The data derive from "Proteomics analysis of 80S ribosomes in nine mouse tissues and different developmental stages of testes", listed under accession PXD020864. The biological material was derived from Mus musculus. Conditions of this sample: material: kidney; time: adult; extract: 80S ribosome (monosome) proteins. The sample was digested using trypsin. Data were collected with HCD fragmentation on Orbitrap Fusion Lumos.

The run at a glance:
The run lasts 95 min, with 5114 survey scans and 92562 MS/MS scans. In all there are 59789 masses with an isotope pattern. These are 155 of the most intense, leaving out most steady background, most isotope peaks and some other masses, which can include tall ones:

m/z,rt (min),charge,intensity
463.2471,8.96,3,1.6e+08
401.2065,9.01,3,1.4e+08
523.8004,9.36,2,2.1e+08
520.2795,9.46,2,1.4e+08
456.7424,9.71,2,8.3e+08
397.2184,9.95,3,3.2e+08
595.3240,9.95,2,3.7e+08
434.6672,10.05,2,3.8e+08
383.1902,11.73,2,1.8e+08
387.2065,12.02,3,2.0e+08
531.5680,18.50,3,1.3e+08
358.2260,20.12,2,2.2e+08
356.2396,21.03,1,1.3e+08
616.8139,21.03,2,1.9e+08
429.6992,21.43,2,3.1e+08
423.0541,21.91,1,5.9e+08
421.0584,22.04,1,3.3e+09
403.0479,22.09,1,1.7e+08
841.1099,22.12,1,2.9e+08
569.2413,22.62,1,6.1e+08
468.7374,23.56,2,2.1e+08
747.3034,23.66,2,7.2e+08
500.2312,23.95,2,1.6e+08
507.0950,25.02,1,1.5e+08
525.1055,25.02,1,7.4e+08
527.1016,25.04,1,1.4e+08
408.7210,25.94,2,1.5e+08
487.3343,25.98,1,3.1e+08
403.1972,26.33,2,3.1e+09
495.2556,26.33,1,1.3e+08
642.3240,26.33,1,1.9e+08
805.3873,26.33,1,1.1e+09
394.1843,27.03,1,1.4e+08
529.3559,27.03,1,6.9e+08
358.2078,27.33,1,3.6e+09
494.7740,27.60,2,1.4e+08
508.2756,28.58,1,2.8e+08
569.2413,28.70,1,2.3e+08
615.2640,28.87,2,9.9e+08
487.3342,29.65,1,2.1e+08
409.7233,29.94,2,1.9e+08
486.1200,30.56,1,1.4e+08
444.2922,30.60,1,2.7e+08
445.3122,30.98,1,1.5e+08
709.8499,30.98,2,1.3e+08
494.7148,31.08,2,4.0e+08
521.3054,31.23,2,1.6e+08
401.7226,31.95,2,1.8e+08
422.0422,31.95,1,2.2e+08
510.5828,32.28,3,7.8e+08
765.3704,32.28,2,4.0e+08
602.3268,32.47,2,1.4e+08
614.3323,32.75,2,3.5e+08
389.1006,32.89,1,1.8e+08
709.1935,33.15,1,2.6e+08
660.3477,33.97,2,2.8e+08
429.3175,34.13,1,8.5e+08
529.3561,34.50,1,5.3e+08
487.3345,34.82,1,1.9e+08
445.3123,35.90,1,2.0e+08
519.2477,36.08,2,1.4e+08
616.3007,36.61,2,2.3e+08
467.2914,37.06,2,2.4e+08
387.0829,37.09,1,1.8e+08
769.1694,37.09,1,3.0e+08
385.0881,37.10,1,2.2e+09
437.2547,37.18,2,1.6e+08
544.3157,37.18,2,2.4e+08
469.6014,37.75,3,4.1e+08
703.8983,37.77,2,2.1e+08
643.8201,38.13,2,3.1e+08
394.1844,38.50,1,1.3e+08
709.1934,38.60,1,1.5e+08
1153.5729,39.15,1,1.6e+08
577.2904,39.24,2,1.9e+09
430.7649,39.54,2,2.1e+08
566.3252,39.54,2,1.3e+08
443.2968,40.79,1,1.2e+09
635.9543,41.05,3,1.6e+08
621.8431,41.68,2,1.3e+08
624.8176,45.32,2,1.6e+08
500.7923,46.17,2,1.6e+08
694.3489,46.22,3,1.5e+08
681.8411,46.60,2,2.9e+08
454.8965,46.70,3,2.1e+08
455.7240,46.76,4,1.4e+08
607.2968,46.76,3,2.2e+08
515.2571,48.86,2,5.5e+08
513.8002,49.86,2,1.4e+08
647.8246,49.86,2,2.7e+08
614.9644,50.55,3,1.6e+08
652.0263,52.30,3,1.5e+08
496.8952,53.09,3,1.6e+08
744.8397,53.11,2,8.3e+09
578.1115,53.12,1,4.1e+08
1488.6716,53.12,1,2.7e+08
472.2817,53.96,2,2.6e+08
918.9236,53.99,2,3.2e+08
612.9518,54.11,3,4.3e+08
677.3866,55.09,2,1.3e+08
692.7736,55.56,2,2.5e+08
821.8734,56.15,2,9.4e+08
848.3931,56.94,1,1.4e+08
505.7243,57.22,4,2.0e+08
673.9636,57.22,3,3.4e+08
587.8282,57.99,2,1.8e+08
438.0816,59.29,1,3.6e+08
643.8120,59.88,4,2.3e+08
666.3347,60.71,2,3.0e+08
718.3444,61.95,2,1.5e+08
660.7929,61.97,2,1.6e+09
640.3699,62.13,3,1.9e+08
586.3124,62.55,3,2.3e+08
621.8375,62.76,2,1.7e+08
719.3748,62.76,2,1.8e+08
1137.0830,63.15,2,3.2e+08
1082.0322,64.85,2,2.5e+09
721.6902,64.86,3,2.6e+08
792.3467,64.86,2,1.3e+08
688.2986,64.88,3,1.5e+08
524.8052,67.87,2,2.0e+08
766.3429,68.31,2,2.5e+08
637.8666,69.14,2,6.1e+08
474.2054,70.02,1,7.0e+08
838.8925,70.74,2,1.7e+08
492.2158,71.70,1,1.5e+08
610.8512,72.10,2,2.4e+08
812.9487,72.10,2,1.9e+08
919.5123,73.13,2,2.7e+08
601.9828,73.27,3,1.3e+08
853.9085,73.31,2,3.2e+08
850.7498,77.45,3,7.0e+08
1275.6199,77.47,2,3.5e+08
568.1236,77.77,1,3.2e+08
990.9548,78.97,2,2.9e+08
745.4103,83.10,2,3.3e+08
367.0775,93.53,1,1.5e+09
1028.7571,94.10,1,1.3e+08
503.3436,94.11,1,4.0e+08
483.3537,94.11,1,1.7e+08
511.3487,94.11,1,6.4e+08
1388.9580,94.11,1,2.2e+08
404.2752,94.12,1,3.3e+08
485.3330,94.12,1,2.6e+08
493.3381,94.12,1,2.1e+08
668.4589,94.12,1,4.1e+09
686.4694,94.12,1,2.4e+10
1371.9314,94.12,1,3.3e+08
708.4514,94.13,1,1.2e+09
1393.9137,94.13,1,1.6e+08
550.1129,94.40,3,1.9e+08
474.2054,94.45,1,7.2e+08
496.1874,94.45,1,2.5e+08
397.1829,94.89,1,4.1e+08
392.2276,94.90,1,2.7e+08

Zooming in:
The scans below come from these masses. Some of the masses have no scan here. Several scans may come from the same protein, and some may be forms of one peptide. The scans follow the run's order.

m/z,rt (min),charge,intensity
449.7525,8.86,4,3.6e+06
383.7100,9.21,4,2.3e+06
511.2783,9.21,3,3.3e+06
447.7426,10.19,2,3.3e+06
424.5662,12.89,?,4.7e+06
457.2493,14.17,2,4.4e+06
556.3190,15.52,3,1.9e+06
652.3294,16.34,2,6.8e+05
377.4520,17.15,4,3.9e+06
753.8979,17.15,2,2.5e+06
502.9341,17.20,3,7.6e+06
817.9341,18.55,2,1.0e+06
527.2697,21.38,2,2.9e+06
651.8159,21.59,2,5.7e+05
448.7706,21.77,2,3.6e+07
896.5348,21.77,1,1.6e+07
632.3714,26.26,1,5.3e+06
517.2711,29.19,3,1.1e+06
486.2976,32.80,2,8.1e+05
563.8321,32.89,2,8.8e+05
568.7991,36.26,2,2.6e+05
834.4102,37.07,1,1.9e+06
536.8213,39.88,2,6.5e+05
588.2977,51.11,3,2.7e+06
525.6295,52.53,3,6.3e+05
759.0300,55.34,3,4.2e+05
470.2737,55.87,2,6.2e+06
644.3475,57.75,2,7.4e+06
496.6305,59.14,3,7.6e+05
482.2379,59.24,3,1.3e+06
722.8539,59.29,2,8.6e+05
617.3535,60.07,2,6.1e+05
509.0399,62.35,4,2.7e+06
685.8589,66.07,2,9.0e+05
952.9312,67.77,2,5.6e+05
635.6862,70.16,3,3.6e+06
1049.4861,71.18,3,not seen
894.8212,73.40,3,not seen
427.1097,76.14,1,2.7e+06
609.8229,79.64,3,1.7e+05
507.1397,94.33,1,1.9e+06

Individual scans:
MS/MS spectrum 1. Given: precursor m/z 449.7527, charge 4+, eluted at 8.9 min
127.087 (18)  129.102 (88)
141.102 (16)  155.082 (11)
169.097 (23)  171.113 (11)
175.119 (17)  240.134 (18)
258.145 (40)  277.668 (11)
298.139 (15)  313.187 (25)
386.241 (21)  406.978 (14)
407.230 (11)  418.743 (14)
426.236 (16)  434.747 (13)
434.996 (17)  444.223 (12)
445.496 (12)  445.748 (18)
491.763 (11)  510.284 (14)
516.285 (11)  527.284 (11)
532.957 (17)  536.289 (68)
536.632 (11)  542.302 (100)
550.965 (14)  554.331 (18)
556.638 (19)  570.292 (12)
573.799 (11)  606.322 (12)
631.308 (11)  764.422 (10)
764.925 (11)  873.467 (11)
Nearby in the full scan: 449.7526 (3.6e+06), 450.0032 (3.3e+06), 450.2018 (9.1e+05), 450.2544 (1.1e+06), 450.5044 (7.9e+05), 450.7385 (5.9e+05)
Proposed sequence: no reliable match

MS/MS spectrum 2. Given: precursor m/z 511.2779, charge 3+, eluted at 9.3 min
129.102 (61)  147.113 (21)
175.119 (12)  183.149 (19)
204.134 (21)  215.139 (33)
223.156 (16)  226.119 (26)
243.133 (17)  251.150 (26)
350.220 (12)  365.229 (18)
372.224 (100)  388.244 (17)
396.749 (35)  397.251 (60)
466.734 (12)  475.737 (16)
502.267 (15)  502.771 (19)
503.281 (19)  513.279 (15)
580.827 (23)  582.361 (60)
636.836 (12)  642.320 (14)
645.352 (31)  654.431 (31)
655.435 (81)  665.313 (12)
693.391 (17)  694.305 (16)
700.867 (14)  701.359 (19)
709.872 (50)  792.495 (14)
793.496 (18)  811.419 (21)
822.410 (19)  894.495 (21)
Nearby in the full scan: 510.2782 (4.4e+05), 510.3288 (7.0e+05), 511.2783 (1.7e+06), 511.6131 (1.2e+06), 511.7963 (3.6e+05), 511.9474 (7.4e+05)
Proposed sequence: IEEHNAKQPLPQK - very strong
Protein: Ketohexokinase (Khk, P97328)
Assigned peaks:
147.11: y(1)+
372.22: y(3)+
582.36: y(5)+
580.83: y(10)++
645.35: y(11)++
709.87: y(12)++
243.13: b(2)+
822.41: b(7)+
475.74: b(8)++
129.10: y(1)-H2O+
693.39: y(6)-NH3+
636.84: y(11)-NH3++
700.87: y(12)-H2O++
701.36: y(12)-NH3++
466.73: b(8)-H2O++
215.14: a(2)+
226.12: internal QP

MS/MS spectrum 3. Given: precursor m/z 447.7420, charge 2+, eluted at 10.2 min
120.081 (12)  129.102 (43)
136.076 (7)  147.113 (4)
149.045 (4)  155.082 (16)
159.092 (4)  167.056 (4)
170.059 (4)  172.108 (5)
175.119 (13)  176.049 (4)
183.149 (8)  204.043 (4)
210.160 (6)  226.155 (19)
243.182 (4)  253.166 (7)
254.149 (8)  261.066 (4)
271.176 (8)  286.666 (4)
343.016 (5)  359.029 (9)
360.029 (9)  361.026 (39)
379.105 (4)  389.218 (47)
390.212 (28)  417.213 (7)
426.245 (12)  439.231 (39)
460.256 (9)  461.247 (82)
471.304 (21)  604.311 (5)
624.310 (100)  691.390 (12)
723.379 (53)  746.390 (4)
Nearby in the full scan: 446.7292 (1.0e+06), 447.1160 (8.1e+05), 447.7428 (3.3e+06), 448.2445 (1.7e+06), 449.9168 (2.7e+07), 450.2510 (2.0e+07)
Proposed sequence: (+43.01)-KVYASQR - strong
Protein: Large ribosomal subunit protein uL4 (Rpl4, Q9D8E6)
Assigned peaks:
175.12: y(1)+
390.21: y(3)+
461.25: y(4)+
624.31: y(5)+
723.38: y(6)+
172.11: b(1)+
271.18: b(2)+
253.17: b(2)-H2O+
254.15: b(2)-NH3+
417.21: b(3)-NH3+
243.18: a(2)+
439.23: parent-NH3++
136.08: immonium Y

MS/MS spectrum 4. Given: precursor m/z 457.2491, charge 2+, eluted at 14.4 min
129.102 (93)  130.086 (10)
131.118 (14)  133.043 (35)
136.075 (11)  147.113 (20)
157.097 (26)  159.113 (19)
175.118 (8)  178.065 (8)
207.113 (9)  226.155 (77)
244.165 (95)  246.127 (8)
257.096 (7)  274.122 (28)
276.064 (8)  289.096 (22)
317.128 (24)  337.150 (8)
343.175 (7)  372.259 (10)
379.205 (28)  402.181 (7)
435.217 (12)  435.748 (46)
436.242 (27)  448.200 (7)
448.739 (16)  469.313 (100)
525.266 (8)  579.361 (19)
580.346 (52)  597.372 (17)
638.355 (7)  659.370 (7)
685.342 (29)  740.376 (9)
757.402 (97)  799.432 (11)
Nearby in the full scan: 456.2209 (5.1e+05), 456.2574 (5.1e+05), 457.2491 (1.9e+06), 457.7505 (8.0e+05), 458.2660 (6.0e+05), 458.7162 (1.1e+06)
Proposed sequence: (+43.01)-LC(+57.02)QPKPK - strong
Protein: Large ribosomal subunit protein eL29 (Rpl29, P47915)
Assigned peaks:
147.11: y(1)+
244.17: y(2)+
372.26: y(3)+
469.31: y(4)+
597.37: y(5)+
757.40: y(6)+
379.21: y(6)++
157.10: b(1)+
317.13: b(2)+
130.09: y(1)-NH3+
226.16: y(2)-H2O+
580.35: y(5)-NH3+
740.38: y(6)-NH3+
129.10: a(1)+
448.74: parent-NH3++
289.10: internal C(+57.02)Q
133.04: immonium C(cam)

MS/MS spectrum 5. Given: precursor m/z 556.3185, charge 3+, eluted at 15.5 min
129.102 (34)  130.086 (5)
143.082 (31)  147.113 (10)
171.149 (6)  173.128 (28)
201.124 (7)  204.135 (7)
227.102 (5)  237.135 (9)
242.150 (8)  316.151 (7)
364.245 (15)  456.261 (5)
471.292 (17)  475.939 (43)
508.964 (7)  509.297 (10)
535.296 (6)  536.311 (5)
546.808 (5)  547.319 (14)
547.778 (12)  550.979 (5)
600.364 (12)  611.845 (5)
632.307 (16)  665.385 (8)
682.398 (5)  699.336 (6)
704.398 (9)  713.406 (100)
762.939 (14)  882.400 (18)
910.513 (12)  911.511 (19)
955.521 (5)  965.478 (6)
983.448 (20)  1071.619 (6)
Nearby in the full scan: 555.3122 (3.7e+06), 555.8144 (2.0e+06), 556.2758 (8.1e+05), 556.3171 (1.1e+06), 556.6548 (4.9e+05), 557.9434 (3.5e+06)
Proposed sequence: (+43.01)-VVPEKGTADKKPAVGK - strong
Protein: Large ribosomal subunit protein uL4 (Rpl4, Q9D8E6)
Assigned peaks:
147.11: y(1)+
204.14: y(2)+
471.29: y(5)+
364.25: y(7)++
1071.62: y(11)+
536.31: y(11)++
600.36: y(12)++
713.41: y(14)++
475.94: y(14)+++
762.94: y(15)++
508.96: y(15)+++
143.08: b(1)+
242.15: b(2)+
129.10: y(1)-H2O+
130.09: y(1)-NH3+
704.40: y(14)-H2O++
227.10: internal PE
509.30: y(15)+++ isotope

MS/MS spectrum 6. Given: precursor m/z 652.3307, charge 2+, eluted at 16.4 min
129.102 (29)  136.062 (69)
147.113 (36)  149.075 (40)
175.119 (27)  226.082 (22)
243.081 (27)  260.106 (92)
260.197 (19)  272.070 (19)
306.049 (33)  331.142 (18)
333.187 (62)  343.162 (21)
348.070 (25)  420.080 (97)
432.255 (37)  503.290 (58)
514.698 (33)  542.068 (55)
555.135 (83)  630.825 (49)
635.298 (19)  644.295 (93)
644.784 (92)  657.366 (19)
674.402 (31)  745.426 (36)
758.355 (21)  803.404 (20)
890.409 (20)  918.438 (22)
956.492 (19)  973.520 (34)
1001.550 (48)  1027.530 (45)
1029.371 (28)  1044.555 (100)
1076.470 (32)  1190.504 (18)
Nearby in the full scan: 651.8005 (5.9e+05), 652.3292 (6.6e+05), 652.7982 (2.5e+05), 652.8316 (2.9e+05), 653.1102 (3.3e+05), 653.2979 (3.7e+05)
Proposed sequence: MQANNAK(+43.01)AVSAR - strong
Protein: Large ribosomal subunit protein eL29 (Rpl29, P47915)
Assigned peaks:
175.12: y(1)+
333.19: y(3)+
432.26: y(4)+
503.29: y(5)+
674.40: y(6)+
745.43: y(7)+
973.52: y(9)+
1044.56: y(10)+
260.11: b(2)+
331.14: b(3)+
657.37: y(6)-NH3+
956.49: y(9)-NH3+
1027.53: y(10)-NH3+
243.08: b(2)-NH3+

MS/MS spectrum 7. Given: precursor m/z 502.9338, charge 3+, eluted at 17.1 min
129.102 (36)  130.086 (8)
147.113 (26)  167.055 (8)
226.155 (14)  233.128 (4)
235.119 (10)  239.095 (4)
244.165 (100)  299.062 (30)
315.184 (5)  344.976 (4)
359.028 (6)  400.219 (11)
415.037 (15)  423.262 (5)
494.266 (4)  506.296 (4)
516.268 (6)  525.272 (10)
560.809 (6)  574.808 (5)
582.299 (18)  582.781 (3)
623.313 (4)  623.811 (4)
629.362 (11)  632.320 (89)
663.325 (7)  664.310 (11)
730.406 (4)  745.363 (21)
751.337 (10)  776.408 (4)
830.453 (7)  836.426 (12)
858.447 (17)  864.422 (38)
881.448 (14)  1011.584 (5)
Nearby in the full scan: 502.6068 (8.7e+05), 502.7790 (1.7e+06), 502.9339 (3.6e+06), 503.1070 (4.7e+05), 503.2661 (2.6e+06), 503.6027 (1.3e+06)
Proposed sequence: SQRYESLKGVDPK - very strong
Protein: Large ribosomal subunit protein eL29 (Rpl29, P47915)
Assigned peaks:
147.11: y(1)+
244.17: y(2)+
664.31: b(5)+
751.34: b(6)+
864.42: b(7)+
525.27: b(9)++
574.81: b(10)++
632.32: b(11)++
129.10: y(1)-H2O+
130.09: y(1)-NH3+
226.16: y(2)-H2O+
516.27: b(9)-H2O++
623.31: b(11)-H2O++
623.81: b(11)-NH3++
836.43: a(7)+
400.22: internal KGVD
Apparently also in the isolation window: PHPYPALTPEQKK (3+), giving b(2)+ 235.12, y(5)+ 629.36, b(6)+ 663.33, y(6)+ 730.41, b(7)+ 776.41, y(9)+ 1011.58

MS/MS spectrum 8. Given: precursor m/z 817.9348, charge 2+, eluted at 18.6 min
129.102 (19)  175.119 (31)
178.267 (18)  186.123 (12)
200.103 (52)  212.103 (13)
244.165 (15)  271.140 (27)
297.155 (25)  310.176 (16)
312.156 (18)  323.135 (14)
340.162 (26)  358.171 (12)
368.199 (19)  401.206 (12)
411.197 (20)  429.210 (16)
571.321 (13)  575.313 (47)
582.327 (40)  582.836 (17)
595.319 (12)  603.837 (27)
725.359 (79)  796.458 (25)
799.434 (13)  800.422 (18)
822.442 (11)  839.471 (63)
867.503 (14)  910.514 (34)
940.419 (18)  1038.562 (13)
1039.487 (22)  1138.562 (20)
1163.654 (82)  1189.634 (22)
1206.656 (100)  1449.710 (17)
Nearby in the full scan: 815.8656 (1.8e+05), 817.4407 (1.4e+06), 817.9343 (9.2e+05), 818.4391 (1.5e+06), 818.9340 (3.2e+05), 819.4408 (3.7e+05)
Proposed sequence: AQASAPAQAPK(+43.01)GAQAPK - strong
Protein: Large ribosomal subunit protein eL29 (Rpl29, P47915)
Assigned peaks:
244.17: y(2)+
571.32: y(6)+
839.47: y(8)+
910.51: y(9)+
1038.56: y(10)+
1206.66: y(12)+
603.84: y(12)++
200.10: b(2)+
271.14: b(3)+
358.17: b(4)+
429.21: b(5)+
725.36: b(8)+
129.10: y(1)-H2O+
822.44: y(8)-NH3+
1189.63: y(12)-NH3+
595.32: y(12)-NH3++
340.16: b(4)-H2O+
411.20: b(5)-H2O+
297.16: internal PAQ

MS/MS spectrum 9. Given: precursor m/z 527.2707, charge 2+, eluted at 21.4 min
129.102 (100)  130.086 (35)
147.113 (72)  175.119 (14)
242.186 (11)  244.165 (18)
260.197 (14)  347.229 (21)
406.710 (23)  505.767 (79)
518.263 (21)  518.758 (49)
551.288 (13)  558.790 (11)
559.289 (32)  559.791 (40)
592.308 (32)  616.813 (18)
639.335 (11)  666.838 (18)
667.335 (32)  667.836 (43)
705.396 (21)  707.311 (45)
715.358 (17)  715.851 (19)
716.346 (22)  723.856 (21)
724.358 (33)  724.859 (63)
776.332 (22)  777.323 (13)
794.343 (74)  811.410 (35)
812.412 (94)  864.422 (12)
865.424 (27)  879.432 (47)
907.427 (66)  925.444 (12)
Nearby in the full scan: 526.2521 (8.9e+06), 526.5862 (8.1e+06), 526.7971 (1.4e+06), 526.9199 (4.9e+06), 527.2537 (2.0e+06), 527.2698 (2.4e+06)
Proposed sequence: (+43.01)-SQRYESLK - strong
Protein: Large ribosomal subunit protein eL29 (Rpl29, P47915)
Assigned peaks:
147.11: y(1)+
260.20: y(2)+
347.23: y(3)+
639.34: y(5)+
707.31: b(5)+
794.34: b(6)+
907.43: b(7)+
129.10: y(1)-H2O+
130.09: y(1)-NH3+
242.19: y(2)-H2O+
776.33: b(6)-H2O+
777.32: b(6)-NH3+
879.43: a(7)+
518.26: parent-H2O++
518.76: parent-NH3++

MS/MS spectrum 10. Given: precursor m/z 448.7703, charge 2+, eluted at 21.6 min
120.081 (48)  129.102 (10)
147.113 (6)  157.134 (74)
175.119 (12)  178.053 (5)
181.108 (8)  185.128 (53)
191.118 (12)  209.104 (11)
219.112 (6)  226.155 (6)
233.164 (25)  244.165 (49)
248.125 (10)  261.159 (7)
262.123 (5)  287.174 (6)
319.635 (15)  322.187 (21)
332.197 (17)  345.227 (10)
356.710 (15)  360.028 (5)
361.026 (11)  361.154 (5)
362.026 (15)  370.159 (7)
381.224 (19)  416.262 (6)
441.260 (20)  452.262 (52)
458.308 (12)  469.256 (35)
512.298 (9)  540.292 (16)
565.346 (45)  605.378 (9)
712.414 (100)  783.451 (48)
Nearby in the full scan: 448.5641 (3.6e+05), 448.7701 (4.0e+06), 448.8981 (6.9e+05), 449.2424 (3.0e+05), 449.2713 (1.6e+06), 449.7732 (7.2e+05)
Proposed sequence: LAFIAHPK - very strong
Protein: Large ribosomal subunit protein eL29 (Rpl29, P47915)
Assigned peaks:
147.11: y(1)+
244.17: y(2)+
381.22: y(3)+
452.26: y(4)+
565.35: y(5)+
712.41: y(6)+
356.71: y(6)++
783.45: y(7)+
185.13: b(2)+
332.20: b(3)+
129.10: y(1)-H2O+
226.16: y(2)-H2O+
157.13: a(2)+
181.11: internal AH-CO
191.12: internal AF-CO
209.10: internal AH
219.11: internal AF
233.16: internal FI-CO
261.16: internal FI
322.19: internal IAH
469.26: internal FIAH
120.08: immonium F

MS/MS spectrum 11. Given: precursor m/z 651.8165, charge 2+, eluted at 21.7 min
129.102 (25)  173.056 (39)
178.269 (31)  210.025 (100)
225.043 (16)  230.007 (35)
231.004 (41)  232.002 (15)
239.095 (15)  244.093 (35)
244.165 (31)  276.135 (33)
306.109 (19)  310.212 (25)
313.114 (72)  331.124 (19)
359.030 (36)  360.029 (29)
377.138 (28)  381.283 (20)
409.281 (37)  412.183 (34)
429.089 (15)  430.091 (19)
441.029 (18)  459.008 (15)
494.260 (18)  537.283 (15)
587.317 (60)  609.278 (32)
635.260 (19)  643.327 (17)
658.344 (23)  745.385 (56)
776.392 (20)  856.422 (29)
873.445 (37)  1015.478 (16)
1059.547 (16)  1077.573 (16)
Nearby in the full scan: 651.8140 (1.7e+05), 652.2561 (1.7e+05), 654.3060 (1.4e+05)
Proposed sequence: (+43.01)-EASVQSAPQGGTK - strong
Protein: Solute carrier family 22 member 18 (Slc67a1, Q78KK3)
Assigned peaks:
587.32: y(6)+
658.34: y(7)+
745.39: y(8)+
873.45: y(9)+
1059.55: y(11)+
173.06: b(1)+
244.09: b(2)+
331.12: b(3)+
129.10: y(1)-H2O+
856.42: y(9)-NH3+
313.11: b(3)-H2O+
412.18: b(4)-H2O+

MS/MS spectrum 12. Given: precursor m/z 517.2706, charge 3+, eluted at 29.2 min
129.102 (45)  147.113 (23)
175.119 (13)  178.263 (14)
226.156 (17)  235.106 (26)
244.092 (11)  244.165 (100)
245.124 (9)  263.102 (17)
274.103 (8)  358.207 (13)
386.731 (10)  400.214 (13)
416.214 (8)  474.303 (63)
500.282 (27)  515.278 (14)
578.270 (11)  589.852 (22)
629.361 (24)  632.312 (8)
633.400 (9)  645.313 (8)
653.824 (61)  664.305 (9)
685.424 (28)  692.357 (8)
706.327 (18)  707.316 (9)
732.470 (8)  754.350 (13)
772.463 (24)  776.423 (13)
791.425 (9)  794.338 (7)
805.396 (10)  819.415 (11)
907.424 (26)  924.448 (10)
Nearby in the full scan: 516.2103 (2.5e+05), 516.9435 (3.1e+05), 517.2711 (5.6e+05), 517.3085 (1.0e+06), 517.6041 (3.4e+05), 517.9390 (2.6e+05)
Compared with scan 7, the neutral mass is about 43.01 Da heavier. Recurring here: that scan's y(1)+ and y(2)+. Moved by the same mass, divided by the ion's charge: scan 7's b(5)+ to 707.32, b(6)+ to 794.34, b(7)+ to 907.42, b(11)++ to 653.82.
Proposed sequence: (+43.01)-SQRYESLKGVDPK - moderate
Protein: Large ribosomal subunit protein eL29 (Rpl29, P47915), if the peptide is right
Assigned peaks:
147.11: y(1)+
244.17: y(2)+
515.28: y(5)+
578.27: b(4)+
707.32: b(5)+
794.34: b(6)+
907.42: b(7)+
653.82: b(11)++
129.10: y(1)-H2O+
226.16: y(2)-H2O+
645.31: b(11)-NH3++

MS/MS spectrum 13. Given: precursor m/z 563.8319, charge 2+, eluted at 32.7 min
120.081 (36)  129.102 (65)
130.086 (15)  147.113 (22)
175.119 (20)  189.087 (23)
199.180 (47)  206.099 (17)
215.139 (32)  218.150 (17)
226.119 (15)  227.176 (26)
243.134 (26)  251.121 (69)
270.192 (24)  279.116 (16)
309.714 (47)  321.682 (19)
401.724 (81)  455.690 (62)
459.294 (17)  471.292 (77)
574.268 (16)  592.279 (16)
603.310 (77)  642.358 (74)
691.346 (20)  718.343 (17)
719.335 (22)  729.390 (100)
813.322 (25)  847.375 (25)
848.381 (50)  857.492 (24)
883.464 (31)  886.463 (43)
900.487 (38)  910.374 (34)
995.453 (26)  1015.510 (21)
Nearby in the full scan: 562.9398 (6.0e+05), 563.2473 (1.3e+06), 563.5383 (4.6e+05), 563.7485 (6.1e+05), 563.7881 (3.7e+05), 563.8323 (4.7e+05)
Proposed sequence: ILK(+43.01)SPEIQR - strong
Protein: Large ribosomal subunit protein uL4 (Rpl4, Q9D8E6)
Assigned peaks:
175.12: y(1)+
642.36: y(5)+
321.68: y(5)++
729.39: y(6)+
900.49: y(7)+
227.18: b(2)+
883.46: y(7)-NH3+
199.18: a(2)+

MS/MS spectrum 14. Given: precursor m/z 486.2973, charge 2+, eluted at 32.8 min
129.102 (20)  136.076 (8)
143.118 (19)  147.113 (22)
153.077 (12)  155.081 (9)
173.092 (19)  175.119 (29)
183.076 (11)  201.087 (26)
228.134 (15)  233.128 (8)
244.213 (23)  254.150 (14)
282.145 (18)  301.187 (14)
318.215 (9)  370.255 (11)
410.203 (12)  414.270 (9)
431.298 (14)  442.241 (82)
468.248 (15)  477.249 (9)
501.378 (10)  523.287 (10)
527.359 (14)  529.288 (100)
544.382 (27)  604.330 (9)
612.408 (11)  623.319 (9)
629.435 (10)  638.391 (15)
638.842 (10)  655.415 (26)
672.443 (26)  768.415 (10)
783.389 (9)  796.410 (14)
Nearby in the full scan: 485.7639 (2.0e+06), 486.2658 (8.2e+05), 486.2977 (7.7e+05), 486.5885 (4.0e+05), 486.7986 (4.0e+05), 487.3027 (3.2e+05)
Proposed sequence: EAVQLLK(+43.01)K - strong
Protein: Large ribosomal subunit protein uL4 (Rpl4, Q9D8E6)
Assigned peaks:
147.11: y(1)+
318.22: y(2)+
431.30: y(3)+
544.38: y(4)+
672.44: y(5)+
201.09: b(2)+
129.10: y(1)-H2O+
301.19: y(2)-NH3+
414.27: y(3)-NH3+
527.36: y(4)-NH3+
655.42: y(5)-NH3+
183.08: b(2)-H2O+
282.15: b(3)-H2O+
410.20: b(4)-H2O+
523.29: b(5)-H2O+
173.09: a(2)+

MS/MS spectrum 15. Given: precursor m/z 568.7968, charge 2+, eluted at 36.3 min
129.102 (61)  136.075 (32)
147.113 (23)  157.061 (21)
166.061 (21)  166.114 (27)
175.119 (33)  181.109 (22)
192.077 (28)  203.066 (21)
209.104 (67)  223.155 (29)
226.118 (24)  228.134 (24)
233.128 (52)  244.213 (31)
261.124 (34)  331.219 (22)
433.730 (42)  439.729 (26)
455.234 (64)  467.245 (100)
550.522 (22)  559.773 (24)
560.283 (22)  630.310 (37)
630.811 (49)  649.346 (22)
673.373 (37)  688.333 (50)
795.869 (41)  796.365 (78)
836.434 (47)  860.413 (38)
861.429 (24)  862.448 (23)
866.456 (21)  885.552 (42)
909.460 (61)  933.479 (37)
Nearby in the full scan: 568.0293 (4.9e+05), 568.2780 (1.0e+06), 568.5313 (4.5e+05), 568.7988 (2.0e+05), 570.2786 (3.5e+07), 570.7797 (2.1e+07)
Proposed sequence: LNPYAK(+43.01)TMR - weak
Protein: Large ribosomal subunit protein uL4 (Rpl4, Q9D8E6), if the peptide is right
Assigned peaks:
175.12: y(1)+
649.35: y(5)+
909.46: y(7)+
455.23: y(7)++
228.13: b(2)+
560.28: parent-NH3++
136.08: immonium Y

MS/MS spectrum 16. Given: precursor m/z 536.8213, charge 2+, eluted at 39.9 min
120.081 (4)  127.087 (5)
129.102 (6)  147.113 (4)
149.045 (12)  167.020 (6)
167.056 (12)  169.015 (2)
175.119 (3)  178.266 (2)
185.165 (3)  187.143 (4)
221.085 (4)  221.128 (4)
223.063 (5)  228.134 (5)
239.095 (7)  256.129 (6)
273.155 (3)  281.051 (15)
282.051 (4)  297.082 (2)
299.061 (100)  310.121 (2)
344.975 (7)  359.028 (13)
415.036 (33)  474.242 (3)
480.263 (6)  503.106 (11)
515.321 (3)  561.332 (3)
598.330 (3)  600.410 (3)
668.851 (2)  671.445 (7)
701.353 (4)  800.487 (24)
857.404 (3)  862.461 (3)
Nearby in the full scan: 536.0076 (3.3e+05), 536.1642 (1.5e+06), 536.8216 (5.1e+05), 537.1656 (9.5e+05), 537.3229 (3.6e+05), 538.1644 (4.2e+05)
Proposed sequence: TK(+43.01)EAVQLLK - very weak; (+43.01)-TKEAVQLLK - very weak
Protein: Large ribosomal subunit protein uL4 (Rpl4, Q9D8E6), if the peptide is right
Assigned peaks, taking the likeliest candidate:
147.11: y(1)+
600.41: y(5)+
671.45: y(6)+
800.49: y(7)+
273.16: b(2)+
129.10: y(1)-H2O+
256.13: b(2)-NH3+

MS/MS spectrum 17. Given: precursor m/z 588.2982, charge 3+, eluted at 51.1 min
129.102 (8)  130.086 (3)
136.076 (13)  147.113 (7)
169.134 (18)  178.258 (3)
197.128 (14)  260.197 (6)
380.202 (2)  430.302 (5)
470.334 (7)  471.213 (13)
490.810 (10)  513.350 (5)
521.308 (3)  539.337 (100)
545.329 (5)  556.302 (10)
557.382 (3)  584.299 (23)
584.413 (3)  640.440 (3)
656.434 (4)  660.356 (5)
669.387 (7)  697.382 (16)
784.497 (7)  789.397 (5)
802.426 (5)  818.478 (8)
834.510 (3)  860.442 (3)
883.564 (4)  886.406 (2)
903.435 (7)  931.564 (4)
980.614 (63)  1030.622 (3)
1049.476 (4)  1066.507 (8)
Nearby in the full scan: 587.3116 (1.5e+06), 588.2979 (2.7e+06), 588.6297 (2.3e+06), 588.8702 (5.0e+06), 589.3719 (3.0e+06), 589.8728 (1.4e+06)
Proposed sequence: RGPC(+57.02)IIYNEDN(+0.98)GIIK - very strong
Protein: Large ribosomal subunit protein uL4 (Rpl4, Q9D8E6)
Assigned peaks:
147.11: y(1)+
260.20: y(2)+
430.30: y(4)+
545.33: y(5)+
660.36: y(6)+
789.40: y(7)+
903.44: y(8)+
1066.51: y(9)+
471.21: b(4)+
584.30: b(5)+
697.38: b(6)+
860.44: b(7)+
129.10: y(1)-H2O+
130.09: y(1)-NH3+
1049.48: y(9)-NH3+
556.30: a(5)+
669.39: a(6)+
136.08: immonium Y

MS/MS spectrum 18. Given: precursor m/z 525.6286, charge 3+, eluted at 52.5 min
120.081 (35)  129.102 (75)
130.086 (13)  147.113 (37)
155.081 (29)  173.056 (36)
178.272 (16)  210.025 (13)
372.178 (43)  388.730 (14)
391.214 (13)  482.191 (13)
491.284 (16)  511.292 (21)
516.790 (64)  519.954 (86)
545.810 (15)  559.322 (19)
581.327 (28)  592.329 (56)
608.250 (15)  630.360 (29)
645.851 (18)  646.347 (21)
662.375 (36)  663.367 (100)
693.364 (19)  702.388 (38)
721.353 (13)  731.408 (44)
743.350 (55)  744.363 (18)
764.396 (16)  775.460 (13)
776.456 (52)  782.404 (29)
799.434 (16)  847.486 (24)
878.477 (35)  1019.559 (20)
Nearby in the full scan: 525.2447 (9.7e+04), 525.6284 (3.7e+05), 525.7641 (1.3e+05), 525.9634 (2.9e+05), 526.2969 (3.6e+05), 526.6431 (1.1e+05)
Proposed sequence: (+43.01)-KLEAAATALATKSEK - moderate; K(+43.01)LEAAATALATKSEK - very weak
Protein: Large ribosomal subunit protein uL4 (Rpl4, Q9D8E6)
Assigned peaks, taking the likeliest candidate:
147.11: y(1)+
491.28: y(4)+
592.33: y(5)+
663.37: y(6)+
776.46: y(7)+
388.73: y(7)++
847.49: y(8)+
1019.56: y(10)+
545.81: y(11)++
581.33: y(12)++
645.85: y(13)++
702.39: y(14)++
799.43: b(8)+
129.10: y(1)-H2O+
130.09: y(1)-NH3+
646.35: y(6)-NH3+
782.40: b(8)-NH3+
391.21: b(8)-H2O++
519.95: parent-NH3+++

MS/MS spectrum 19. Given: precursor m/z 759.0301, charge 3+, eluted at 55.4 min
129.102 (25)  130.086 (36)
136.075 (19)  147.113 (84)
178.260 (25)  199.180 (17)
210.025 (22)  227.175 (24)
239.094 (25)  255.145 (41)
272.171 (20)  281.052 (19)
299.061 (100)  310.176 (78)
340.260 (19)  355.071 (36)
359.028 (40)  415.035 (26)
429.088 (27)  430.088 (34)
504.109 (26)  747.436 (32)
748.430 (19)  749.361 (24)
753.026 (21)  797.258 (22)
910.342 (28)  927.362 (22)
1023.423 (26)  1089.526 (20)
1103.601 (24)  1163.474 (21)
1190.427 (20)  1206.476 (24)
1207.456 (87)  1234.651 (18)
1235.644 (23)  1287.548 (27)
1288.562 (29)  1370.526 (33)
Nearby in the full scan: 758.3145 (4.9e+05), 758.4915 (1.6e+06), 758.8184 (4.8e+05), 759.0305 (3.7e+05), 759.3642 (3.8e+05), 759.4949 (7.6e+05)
Proposed sequence: QSDC(+57.02)HGEIIMDQLEETKLK picked at isotope +1 - strong
Protein: CD59A glycoprotein (Cd59a, O55186)
Assigned peaks:
147.11: y(1)+
747.44: y(6)+
1103.60: y(9)+
1234.65: y(10)+
927.36: b(8)+
129.10: y(1)-H2O+
130.09: y(1)-NH3+
797.26: b(7)-NH3+
910.34: b(8)-NH3+
1023.42: b(9)-NH3+
753.03: parent-NH3+++
1235.64: y(10)+ isotope

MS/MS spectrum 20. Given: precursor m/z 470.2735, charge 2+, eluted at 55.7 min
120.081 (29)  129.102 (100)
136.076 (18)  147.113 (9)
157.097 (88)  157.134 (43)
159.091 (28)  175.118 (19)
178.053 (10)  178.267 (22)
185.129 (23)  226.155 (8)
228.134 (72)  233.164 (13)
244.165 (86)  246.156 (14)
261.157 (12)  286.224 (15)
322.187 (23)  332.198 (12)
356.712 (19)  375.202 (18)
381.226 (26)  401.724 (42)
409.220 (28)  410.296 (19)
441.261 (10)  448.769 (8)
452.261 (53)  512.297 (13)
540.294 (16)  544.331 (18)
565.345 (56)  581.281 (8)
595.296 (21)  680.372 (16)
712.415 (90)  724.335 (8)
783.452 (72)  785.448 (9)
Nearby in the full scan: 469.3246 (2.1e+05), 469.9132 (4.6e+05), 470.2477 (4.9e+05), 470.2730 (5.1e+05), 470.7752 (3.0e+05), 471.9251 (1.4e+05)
Against scan 10, the neutral mass is about 43.01 Da heavier. Shared peaks include scan 10's y(1)+, y(2)+, y(3)+, y(4)+, y(5)+, y(6)+, y(6)++ and y(7)+. Shifted by that mass: scan 10's b(2)+ to 228.13, b(3)+ to 375.20.
Proposed sequence: (+43.01)-LAFIAHPK - strong
Protein: Large ribosomal subunit protein eL29 (Rpl29, P47915)
Assigned peaks:
147.11: y(1)+
244.17: y(2)+
381.23: y(3)+
452.26: y(4)+
565.35: y(5)+
712.42: y(6)+
356.71: y(6)++
783.45: y(7)+
157.10: b(1)+
228.13: b(2)+
375.20: b(3)+
226.16: y(2)-H2O+
129.10: a(1)+
157.13: internal IA-CO
185.13: internal IA
233.16: internal FI-CO
261.16: internal FI
322.19: internal IAH
332.20: internal AFI
120.08: immonium F

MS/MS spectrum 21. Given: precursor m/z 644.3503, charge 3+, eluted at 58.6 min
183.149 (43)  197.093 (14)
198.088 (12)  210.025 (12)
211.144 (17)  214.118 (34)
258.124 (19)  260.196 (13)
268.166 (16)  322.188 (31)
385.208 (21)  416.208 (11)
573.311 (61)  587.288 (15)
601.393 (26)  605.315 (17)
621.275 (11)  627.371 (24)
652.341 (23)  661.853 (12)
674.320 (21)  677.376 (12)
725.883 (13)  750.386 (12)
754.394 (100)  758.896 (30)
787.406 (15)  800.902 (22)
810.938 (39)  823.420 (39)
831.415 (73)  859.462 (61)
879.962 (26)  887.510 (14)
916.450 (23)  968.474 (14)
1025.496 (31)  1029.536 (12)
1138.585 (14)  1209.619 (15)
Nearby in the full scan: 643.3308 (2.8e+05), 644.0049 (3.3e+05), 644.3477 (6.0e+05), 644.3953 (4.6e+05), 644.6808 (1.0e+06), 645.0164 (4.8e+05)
Proposed sequence: VNPLGGAIALGHPLGC(+57.02)TGAR - strong
Protein: 3-ketoacyl-CoA thiolase B, peroxisomal (Acaa1b, Q8VCH0) (or a close relative)
Assigned peaks:
621.28: y(6)+
831.42: y(8)+
416.21: y(8)++
968.47: y(9)+
1025.50: y(10)+
1138.59: y(11)+
1209.62: y(12)+
605.32: y(12)++
661.85: y(13)++
725.88: y(15)++
754.39: y(16)++
810.94: y(17)++
859.46: y(18)++
573.31: y(18)+++
214.12: b(2)+
197.09: b(2)-NH3+
183.15: internal PL-CO
211.14: internal PL
268.17: internal PLG

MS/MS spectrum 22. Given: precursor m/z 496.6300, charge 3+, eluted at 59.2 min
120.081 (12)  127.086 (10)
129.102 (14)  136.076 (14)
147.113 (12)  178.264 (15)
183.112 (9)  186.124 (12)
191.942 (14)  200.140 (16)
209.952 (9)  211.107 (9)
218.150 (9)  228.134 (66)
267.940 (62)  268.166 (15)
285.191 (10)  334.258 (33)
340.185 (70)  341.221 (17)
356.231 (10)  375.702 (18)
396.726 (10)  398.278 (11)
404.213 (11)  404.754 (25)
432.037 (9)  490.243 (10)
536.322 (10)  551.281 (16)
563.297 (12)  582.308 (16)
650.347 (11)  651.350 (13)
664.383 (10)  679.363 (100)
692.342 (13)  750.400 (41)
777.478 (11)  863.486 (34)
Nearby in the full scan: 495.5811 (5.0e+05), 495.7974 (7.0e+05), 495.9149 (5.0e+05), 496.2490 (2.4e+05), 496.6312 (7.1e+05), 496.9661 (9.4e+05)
Proposed sequence: LNILK(+43.01)LAPGGHVGR - weak
Protein: Large ribosomal subunit protein uL4 (Rpl4, Q9D8E6), if the peptide is right
Assigned peaks:
582.31: y(6)+
679.36: y(7)+
340.19: y(7)++
750.40: y(8)+
375.70: y(8)++
863.49: y(9)+
228.13: b(2)+
341.22: b(3)+
211.11: b(2)-NH3+
200.14: a(2)+
285.19: internal LK(+43.01)
356.23: internal K(+43.01)LA
398.28: internal ILK(+43.01)

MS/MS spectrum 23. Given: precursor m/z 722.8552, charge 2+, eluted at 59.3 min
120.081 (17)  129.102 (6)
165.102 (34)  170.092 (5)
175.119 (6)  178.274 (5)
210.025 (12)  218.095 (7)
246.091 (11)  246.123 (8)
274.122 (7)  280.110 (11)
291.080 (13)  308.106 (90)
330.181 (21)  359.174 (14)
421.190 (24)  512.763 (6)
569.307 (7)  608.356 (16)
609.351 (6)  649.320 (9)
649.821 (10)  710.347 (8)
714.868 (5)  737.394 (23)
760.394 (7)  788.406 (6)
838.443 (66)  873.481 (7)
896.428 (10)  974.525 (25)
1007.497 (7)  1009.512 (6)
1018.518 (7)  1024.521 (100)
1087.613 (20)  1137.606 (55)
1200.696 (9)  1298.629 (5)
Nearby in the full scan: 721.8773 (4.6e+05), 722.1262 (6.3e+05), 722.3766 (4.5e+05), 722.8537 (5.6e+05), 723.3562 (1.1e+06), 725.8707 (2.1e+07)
Proposed sequence: FC(+57.02)IWTESAFRK - very strong
Protein: Large ribosomal subunit protein uL4 (Rpl4, Q9D8E6)
Assigned peaks:
608.36: y(5)+
737.39: y(6)+
838.44: y(7)+
1024.52: y(8)+
512.76: y(8)++
1137.61: y(9)+
569.31: y(9)++
649.32: y(10)++
308.11: b(2)+
421.19: b(3)+
129.10: y(1)-H2O+
1007.50: y(8)-NH3+
280.11: a(2)+
274.12: internal C(+57.02)I
120.08: immonium F
649.82: y(10)++ isotope
Apparently also in the isolation window: NMLLTLEQEAKR (2+), giving y(1)+ 175.12, b(2)+ 246.09, b(3)+ 359.17, y(6)+ 760.39, y(7)+ 873.48, y(8)+ 974.53, y(9)+ 1087.61, y(10)+ 1200.70

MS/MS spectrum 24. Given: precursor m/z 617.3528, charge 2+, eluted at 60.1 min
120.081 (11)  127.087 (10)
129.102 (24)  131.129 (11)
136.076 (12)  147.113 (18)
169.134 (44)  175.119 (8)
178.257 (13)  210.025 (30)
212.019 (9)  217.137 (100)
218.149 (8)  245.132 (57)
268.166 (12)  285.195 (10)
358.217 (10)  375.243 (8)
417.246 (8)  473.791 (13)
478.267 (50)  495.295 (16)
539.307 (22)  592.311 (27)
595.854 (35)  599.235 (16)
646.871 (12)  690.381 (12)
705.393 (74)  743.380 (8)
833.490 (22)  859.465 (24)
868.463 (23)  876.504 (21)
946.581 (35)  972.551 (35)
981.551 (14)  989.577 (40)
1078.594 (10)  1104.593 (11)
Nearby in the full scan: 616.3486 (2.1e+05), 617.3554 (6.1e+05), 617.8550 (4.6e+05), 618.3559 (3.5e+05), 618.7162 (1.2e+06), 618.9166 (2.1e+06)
Proposed sequence: IMLK(+43.01)LNPYAK - strong
Protein: Large ribosomal subunit protein uL4 (Rpl4, Q9D8E6)
Assigned peaks:
147.11: y(1)+
218.15: y(2)+
478.27: y(4)+
592.31: y(5)+
705.39: y(6)+
876.50: y(7)+
989.58: y(8)+
495.30: y(8)++
245.13: b(2)+
358.22: b(3)+
129.10: y(1)-H2O+
859.47: y(7)-NH3+
972.55: y(8)-NH3+
217.14: a(2)+
136.08: immonium Y

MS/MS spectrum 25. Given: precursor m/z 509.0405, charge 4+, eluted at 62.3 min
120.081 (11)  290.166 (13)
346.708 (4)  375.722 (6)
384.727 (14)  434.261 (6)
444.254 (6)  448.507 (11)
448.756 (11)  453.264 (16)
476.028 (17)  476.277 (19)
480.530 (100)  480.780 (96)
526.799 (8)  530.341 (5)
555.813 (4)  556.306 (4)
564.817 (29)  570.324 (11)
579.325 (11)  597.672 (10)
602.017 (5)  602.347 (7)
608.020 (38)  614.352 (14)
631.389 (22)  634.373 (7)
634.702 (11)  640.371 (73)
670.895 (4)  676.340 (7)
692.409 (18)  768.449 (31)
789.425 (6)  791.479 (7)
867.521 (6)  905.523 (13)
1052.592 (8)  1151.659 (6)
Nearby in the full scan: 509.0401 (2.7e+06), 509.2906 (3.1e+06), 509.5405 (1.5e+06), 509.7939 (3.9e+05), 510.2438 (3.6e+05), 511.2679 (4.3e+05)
Proposed sequence: (+43.01)-APIRPDIVNFVHTNLRK - moderate
Protein: Large ribosomal subunit protein uL4 (Rpl4, Q9D8E6), if the peptide is right
Assigned peaks:
530.34: y(4)+
631.39: y(5)+
768.45: y(6)+
384.73: y(6)++
867.52: y(7)+
434.26: y(7)++
564.82: y(9)++
614.35: y(10)++
670.90: y(11)++
570.32: y(14)+++
608.02: y(15)+++
640.37: y(16)+++
480.53: y(16)++++
905.52: b(8)+
453.26: b(8)++
375.72: y(6)-H2O++
555.81: y(9)-H2O++
556.31: y(9)-NH3++
676.34: b(6)-NH3+
789.43: b(7)-NH3+
444.25: b(8)-H2O++
579.33: internal PIRPD
692.41: internal PIRPDI
120.08: immonium F
480.78: y(16)++++ isotope

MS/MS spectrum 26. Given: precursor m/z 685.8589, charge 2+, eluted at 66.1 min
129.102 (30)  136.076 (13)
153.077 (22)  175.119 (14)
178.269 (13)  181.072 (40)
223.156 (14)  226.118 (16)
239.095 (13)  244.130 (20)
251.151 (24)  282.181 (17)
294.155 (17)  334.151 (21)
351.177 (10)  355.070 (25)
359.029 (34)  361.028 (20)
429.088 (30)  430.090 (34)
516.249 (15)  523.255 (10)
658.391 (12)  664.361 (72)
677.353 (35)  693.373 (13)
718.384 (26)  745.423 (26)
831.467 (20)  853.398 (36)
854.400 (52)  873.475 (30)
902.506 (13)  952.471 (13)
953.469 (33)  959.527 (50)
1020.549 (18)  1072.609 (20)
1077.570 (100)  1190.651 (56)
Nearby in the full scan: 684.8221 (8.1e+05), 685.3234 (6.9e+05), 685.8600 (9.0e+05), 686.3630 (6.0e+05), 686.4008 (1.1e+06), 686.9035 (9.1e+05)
Proposed sequence: (+43.01)-HLGFQSAVEALR - strong
Protein: a variant or close relative of Ketohexokinase (Khk, P97328)
Assigned peaks:
175.12: y(1)+
658.39: y(6)+
745.42: y(7)+
873.48: y(8)+
1020.55: y(9)+
1077.57: y(10)+
1190.65: y(11)+
181.07: b(1)+
294.16: b(2)+
351.18: b(3)+
153.08: a(1)+
677.35: parent-NH3++

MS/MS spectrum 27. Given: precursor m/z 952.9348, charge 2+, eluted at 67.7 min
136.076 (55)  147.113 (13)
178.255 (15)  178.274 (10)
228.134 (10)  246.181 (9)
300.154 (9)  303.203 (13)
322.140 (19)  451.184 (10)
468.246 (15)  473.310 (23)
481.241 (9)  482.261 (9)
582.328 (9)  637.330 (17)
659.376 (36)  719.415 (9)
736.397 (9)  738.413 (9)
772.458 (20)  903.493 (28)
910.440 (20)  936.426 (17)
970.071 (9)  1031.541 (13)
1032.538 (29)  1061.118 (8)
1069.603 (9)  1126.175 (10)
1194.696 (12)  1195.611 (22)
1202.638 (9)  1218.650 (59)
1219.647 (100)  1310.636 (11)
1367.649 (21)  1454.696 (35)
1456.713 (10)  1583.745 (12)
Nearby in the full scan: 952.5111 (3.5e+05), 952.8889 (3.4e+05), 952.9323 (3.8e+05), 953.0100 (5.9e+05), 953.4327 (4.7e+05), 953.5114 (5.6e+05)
Proposed sequence: TGYESGDYEMLGEGLGVK - very strong
Protein: Dynactin subunit 2 (Dctn2, Q99KJ8)
Assigned peaks:
147.11: y(1)+
246.18: y(2)+
303.20: y(3)+
473.31: y(5)+
659.38: y(7)+
772.46: y(8)+
903.49: y(9)+
1032.54: y(10)+
1195.61: y(11)+
1310.64: y(12)+
1367.65: y(13)+
1454.70: y(14)+
1583.75: y(15)+
322.14: b(3)+
451.18: b(4)+
228.13: internal GLG
136.08: immonium Y
Apparently also in the isolation window: ELGLSSVPASGGLVGVYNGK (2+), giving b(3)+ 300.15, y(4)+ 481.24, y(6)+ 637.33, y(7)+ 736.40, y(13)+ 1218.65

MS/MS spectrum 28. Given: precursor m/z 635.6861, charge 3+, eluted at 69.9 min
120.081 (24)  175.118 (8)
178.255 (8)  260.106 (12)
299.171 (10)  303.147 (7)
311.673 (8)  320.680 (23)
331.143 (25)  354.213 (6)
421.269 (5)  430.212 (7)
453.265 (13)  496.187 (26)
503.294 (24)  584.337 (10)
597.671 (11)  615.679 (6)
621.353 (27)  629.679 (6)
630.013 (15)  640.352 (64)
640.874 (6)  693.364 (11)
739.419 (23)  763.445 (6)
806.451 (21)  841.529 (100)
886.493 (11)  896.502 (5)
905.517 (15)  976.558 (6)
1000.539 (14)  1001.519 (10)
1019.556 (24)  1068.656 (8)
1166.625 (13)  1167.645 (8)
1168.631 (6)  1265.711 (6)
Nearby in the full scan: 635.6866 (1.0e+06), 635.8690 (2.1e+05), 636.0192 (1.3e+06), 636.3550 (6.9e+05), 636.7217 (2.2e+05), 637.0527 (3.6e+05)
Proposed sequence: (+43.01)-APIRPDIVNFVHTNLR - weak
Protein: Large ribosomal subunit protein uL4 (Rpl4, Q9D8E6), if the peptide is right
Assigned peaks:
175.12: y(1)+
503.29: y(4)+
640.35: y(5)+
320.68: y(5)++
739.42: y(6)+
886.49: y(7)+
1000.54: y(8)+
597.67: y(15)+++
693.36: b(6)+
806.45: b(7)+
905.52: b(8)+
453.27: b(8)++
1019.56: b(9)+
1166.63: b(10)+
1265.71: b(11)+
311.67: y(5)-H2O++
629.68: parent-H2O+++
630.01: parent-NH3+++
120.08: immonium F

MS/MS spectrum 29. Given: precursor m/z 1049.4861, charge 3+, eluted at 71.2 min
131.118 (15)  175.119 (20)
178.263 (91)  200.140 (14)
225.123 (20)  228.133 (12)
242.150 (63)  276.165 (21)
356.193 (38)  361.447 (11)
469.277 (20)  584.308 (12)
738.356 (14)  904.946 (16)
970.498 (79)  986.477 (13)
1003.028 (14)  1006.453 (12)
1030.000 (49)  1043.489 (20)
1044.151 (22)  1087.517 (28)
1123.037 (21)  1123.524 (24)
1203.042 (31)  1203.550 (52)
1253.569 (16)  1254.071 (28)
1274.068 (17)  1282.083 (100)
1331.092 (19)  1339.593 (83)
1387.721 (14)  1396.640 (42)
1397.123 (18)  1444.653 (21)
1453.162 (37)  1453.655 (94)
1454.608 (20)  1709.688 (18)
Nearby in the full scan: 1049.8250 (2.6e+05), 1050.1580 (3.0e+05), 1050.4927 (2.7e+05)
Proposed sequence: LQNLDGTC(+57.02)ADSYSFVFSRDPNGLSPETR - very strong
Protein: Retinol-binding protein 4 (Rbp4, Q00724)
Assigned peaks:
175.12: y(1)+
276.17: y(2)+
970.50: y(9)+
738.36: y(13)++
904.95: y(16)++
986.48: y(17)++
1030.00: y(18)++
1087.52: y(19)++
1123.04: y(20)++
1203.04: y(21)++
1253.57: y(22)++
1282.08: y(23)++
1339.59: y(24)++
1453.16: y(26)++
242.15: b(2)+
356.19: b(3)+
469.28: b(4)+
584.31: b(5)+
1331.09: y(24)-NH3++
1444.65: y(26)-NH3++
225.12: b(2)-NH3+
1043.49: parent-H2O+++
200.14: internal NL-CO
228.13: internal NL
1203.55: y(21)++ isotope
1254.07: y(22)++ isotope
1453.66: y(26)++ isotope

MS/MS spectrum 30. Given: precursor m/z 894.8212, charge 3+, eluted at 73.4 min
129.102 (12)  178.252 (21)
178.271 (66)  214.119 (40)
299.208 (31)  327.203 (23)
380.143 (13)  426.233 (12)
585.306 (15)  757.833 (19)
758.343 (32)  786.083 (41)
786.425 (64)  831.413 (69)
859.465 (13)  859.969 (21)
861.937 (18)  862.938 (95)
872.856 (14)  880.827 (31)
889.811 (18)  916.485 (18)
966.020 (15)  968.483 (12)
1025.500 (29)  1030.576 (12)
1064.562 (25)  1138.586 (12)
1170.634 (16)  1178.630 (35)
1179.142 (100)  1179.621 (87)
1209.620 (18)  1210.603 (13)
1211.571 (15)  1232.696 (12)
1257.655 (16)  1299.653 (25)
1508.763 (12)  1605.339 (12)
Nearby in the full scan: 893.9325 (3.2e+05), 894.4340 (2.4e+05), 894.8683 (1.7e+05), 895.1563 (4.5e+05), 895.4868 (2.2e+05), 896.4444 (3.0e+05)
Proposed sequence: (+43.01)-LGIPAEKVNPLGGAIALGHPLGC(+57.02)TGAR - very weak
Protein: 3-ketoacyl-CoA thiolase B, peroxisomal (Acaa1b, Q8VCH0) (or a close relative), if the peptide is right
Assigned peaks:
831.41: y(8)+
968.48: y(9)+
1025.50: y(10)+
1138.59: y(11)+
1209.62: y(12)+
859.47: y(18)++
916.49: y(19)++
966.02: y(20)++
1178.63: y(24)++
214.12: b(2)+
327.20: b(3)+
1232.70: b(12)+
129.10: a(1)+
299.21: a(3)+
426.23: internal PAEK
859.97: y(18)++ isotope

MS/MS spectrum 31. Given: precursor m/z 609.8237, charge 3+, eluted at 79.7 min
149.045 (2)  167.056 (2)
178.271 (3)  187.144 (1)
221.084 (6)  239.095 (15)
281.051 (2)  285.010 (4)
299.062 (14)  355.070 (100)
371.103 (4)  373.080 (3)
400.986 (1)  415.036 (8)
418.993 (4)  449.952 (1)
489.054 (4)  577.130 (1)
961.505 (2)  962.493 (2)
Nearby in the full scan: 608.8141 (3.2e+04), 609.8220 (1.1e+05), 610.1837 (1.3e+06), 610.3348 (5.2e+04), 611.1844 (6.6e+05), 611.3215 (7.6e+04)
Proposed sequence: no peptide assigned

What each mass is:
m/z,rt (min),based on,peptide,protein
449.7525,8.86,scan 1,no label,-
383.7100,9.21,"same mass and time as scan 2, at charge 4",IEEHNAKQPLPQK,Khk
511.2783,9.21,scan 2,IEEHNAKQPLPQK,Khk
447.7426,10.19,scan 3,(+43.01)-KVYASQR,Rpl4
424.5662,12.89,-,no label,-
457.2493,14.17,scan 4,(+43.01)-LC(+57.02)QPKPK,Rpl29
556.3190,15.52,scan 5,(+43.01)-VVPEKGTADKKPAVGK,Rpl4
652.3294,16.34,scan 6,MQANNAK(+43.01)AVSAR,Rpl29
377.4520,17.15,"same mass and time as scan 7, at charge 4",SQRYESLKGVDPK,Rpl29
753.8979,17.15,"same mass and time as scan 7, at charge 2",SQRYESLKGVDPK,Rpl29
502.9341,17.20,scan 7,SQRYESLKGVDPK,Rpl29
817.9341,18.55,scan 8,AQASAPAQAPK(+43.01)GAQAPK,Rpl29
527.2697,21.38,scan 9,(+43.01)-SQRYESLK,Rpl29
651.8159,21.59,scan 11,(+43.01)-EASVQSAPQGGTK,Slc67a1
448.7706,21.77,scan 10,LAFIAHPK,Rpl29
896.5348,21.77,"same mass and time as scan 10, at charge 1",LAFIAHPK,Rpl29
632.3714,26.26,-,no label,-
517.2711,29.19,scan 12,(+43.01)-SQRYESLKGVDPK (uncertain),"Rpl29, if the peptide is right"
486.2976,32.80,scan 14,EAVQLLK(+43.01)K,Rpl4
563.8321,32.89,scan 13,ILK(+43.01)SPEIQR,Rpl4
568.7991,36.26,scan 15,LNPYAK(+43.01)TMR (only a guess),"Rpl4, if the peptide is right"
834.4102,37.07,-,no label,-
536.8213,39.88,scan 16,TK(+43.01)EAVQLLK (only a guess),"Rpl4, if the peptide is right"
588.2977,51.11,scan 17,RGPC(+57.02)IIYNEDN(+0.98)GIIK,Rpl4
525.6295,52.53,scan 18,(+43.01)-KLEAAATALATKSEK (site uncertain),Rpl4
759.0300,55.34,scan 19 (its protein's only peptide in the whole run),QSDC(+57.02)HGEIIMDQLEETKLK picked at isotope +1,Cd59a (rests on one peptide)
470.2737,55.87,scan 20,(+43.01)-LAFIAHPK,Rpl29
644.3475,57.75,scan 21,VNPLGGAIALGHPLGC(+57.02)TGAR,Acaa1b (or a close relative)
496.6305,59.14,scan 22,LNILK(+43.01)LAPGGHVGR (only a guess),"Rpl4, if the peptide is right"
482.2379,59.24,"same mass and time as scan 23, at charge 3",FC(+57.02)IWTESAFRK,Rpl4
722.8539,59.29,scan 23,FC(+57.02)IWTESAFRK,Rpl4
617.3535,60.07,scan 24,IMLK(+43.01)LNPYAK,Rpl4
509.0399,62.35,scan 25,(+43.01)-APIRPDIVNFVHTNLRK (uncertain),"Rpl4, if the peptide is right"
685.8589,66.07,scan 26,(+43.01)-HLGFQSAVEALR,a variant or close relative of Khk
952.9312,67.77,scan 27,TGYESGDYEMLGEGLGVK,Dctn2
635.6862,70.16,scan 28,(+43.01)-APIRPDIVNFVHTNLR (uncertain),"Rpl4, if the peptide is right"
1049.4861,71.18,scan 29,LQNLDGTC(+57.02)ADSYSFVFSRDPNGLSPETR,Rbp4
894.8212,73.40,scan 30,(+43.01)-LGIPAEKVNPLGGAIALGHPLGC(+57.02)TGAR (only a guess),"Acaa1b (or a close relative), if the peptide is right"
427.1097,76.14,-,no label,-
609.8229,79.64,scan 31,no label,-
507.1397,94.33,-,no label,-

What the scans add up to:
- Scans 2 and 26: 2 peptides of Ketohexokinase (Khk, P97328) or of its close relatives.
- Scans 3, 5, 13, 14, 17, 18, 23 and 24: 8 peptides of Large ribosomal subunit protein uL4 (Rpl4, Q9D8E6). These scans cover residues 166-173, 182-188, 205-219, 249-259, 292-300, 324-333 and 353-383 of its 419 residues. Scans 15, 16, 22, 25 and 28 may belong here too.
- Scans 4, 6, 7, 8, 9, 10 and 20: 6 peptides of Large ribosomal subunit protein eL29 (Rpl29, P47915). These scans cover residues 26-38, 57-68, 94-101, 116-122 and 135-151 of its 160 residues. Scan 12 may belong here too.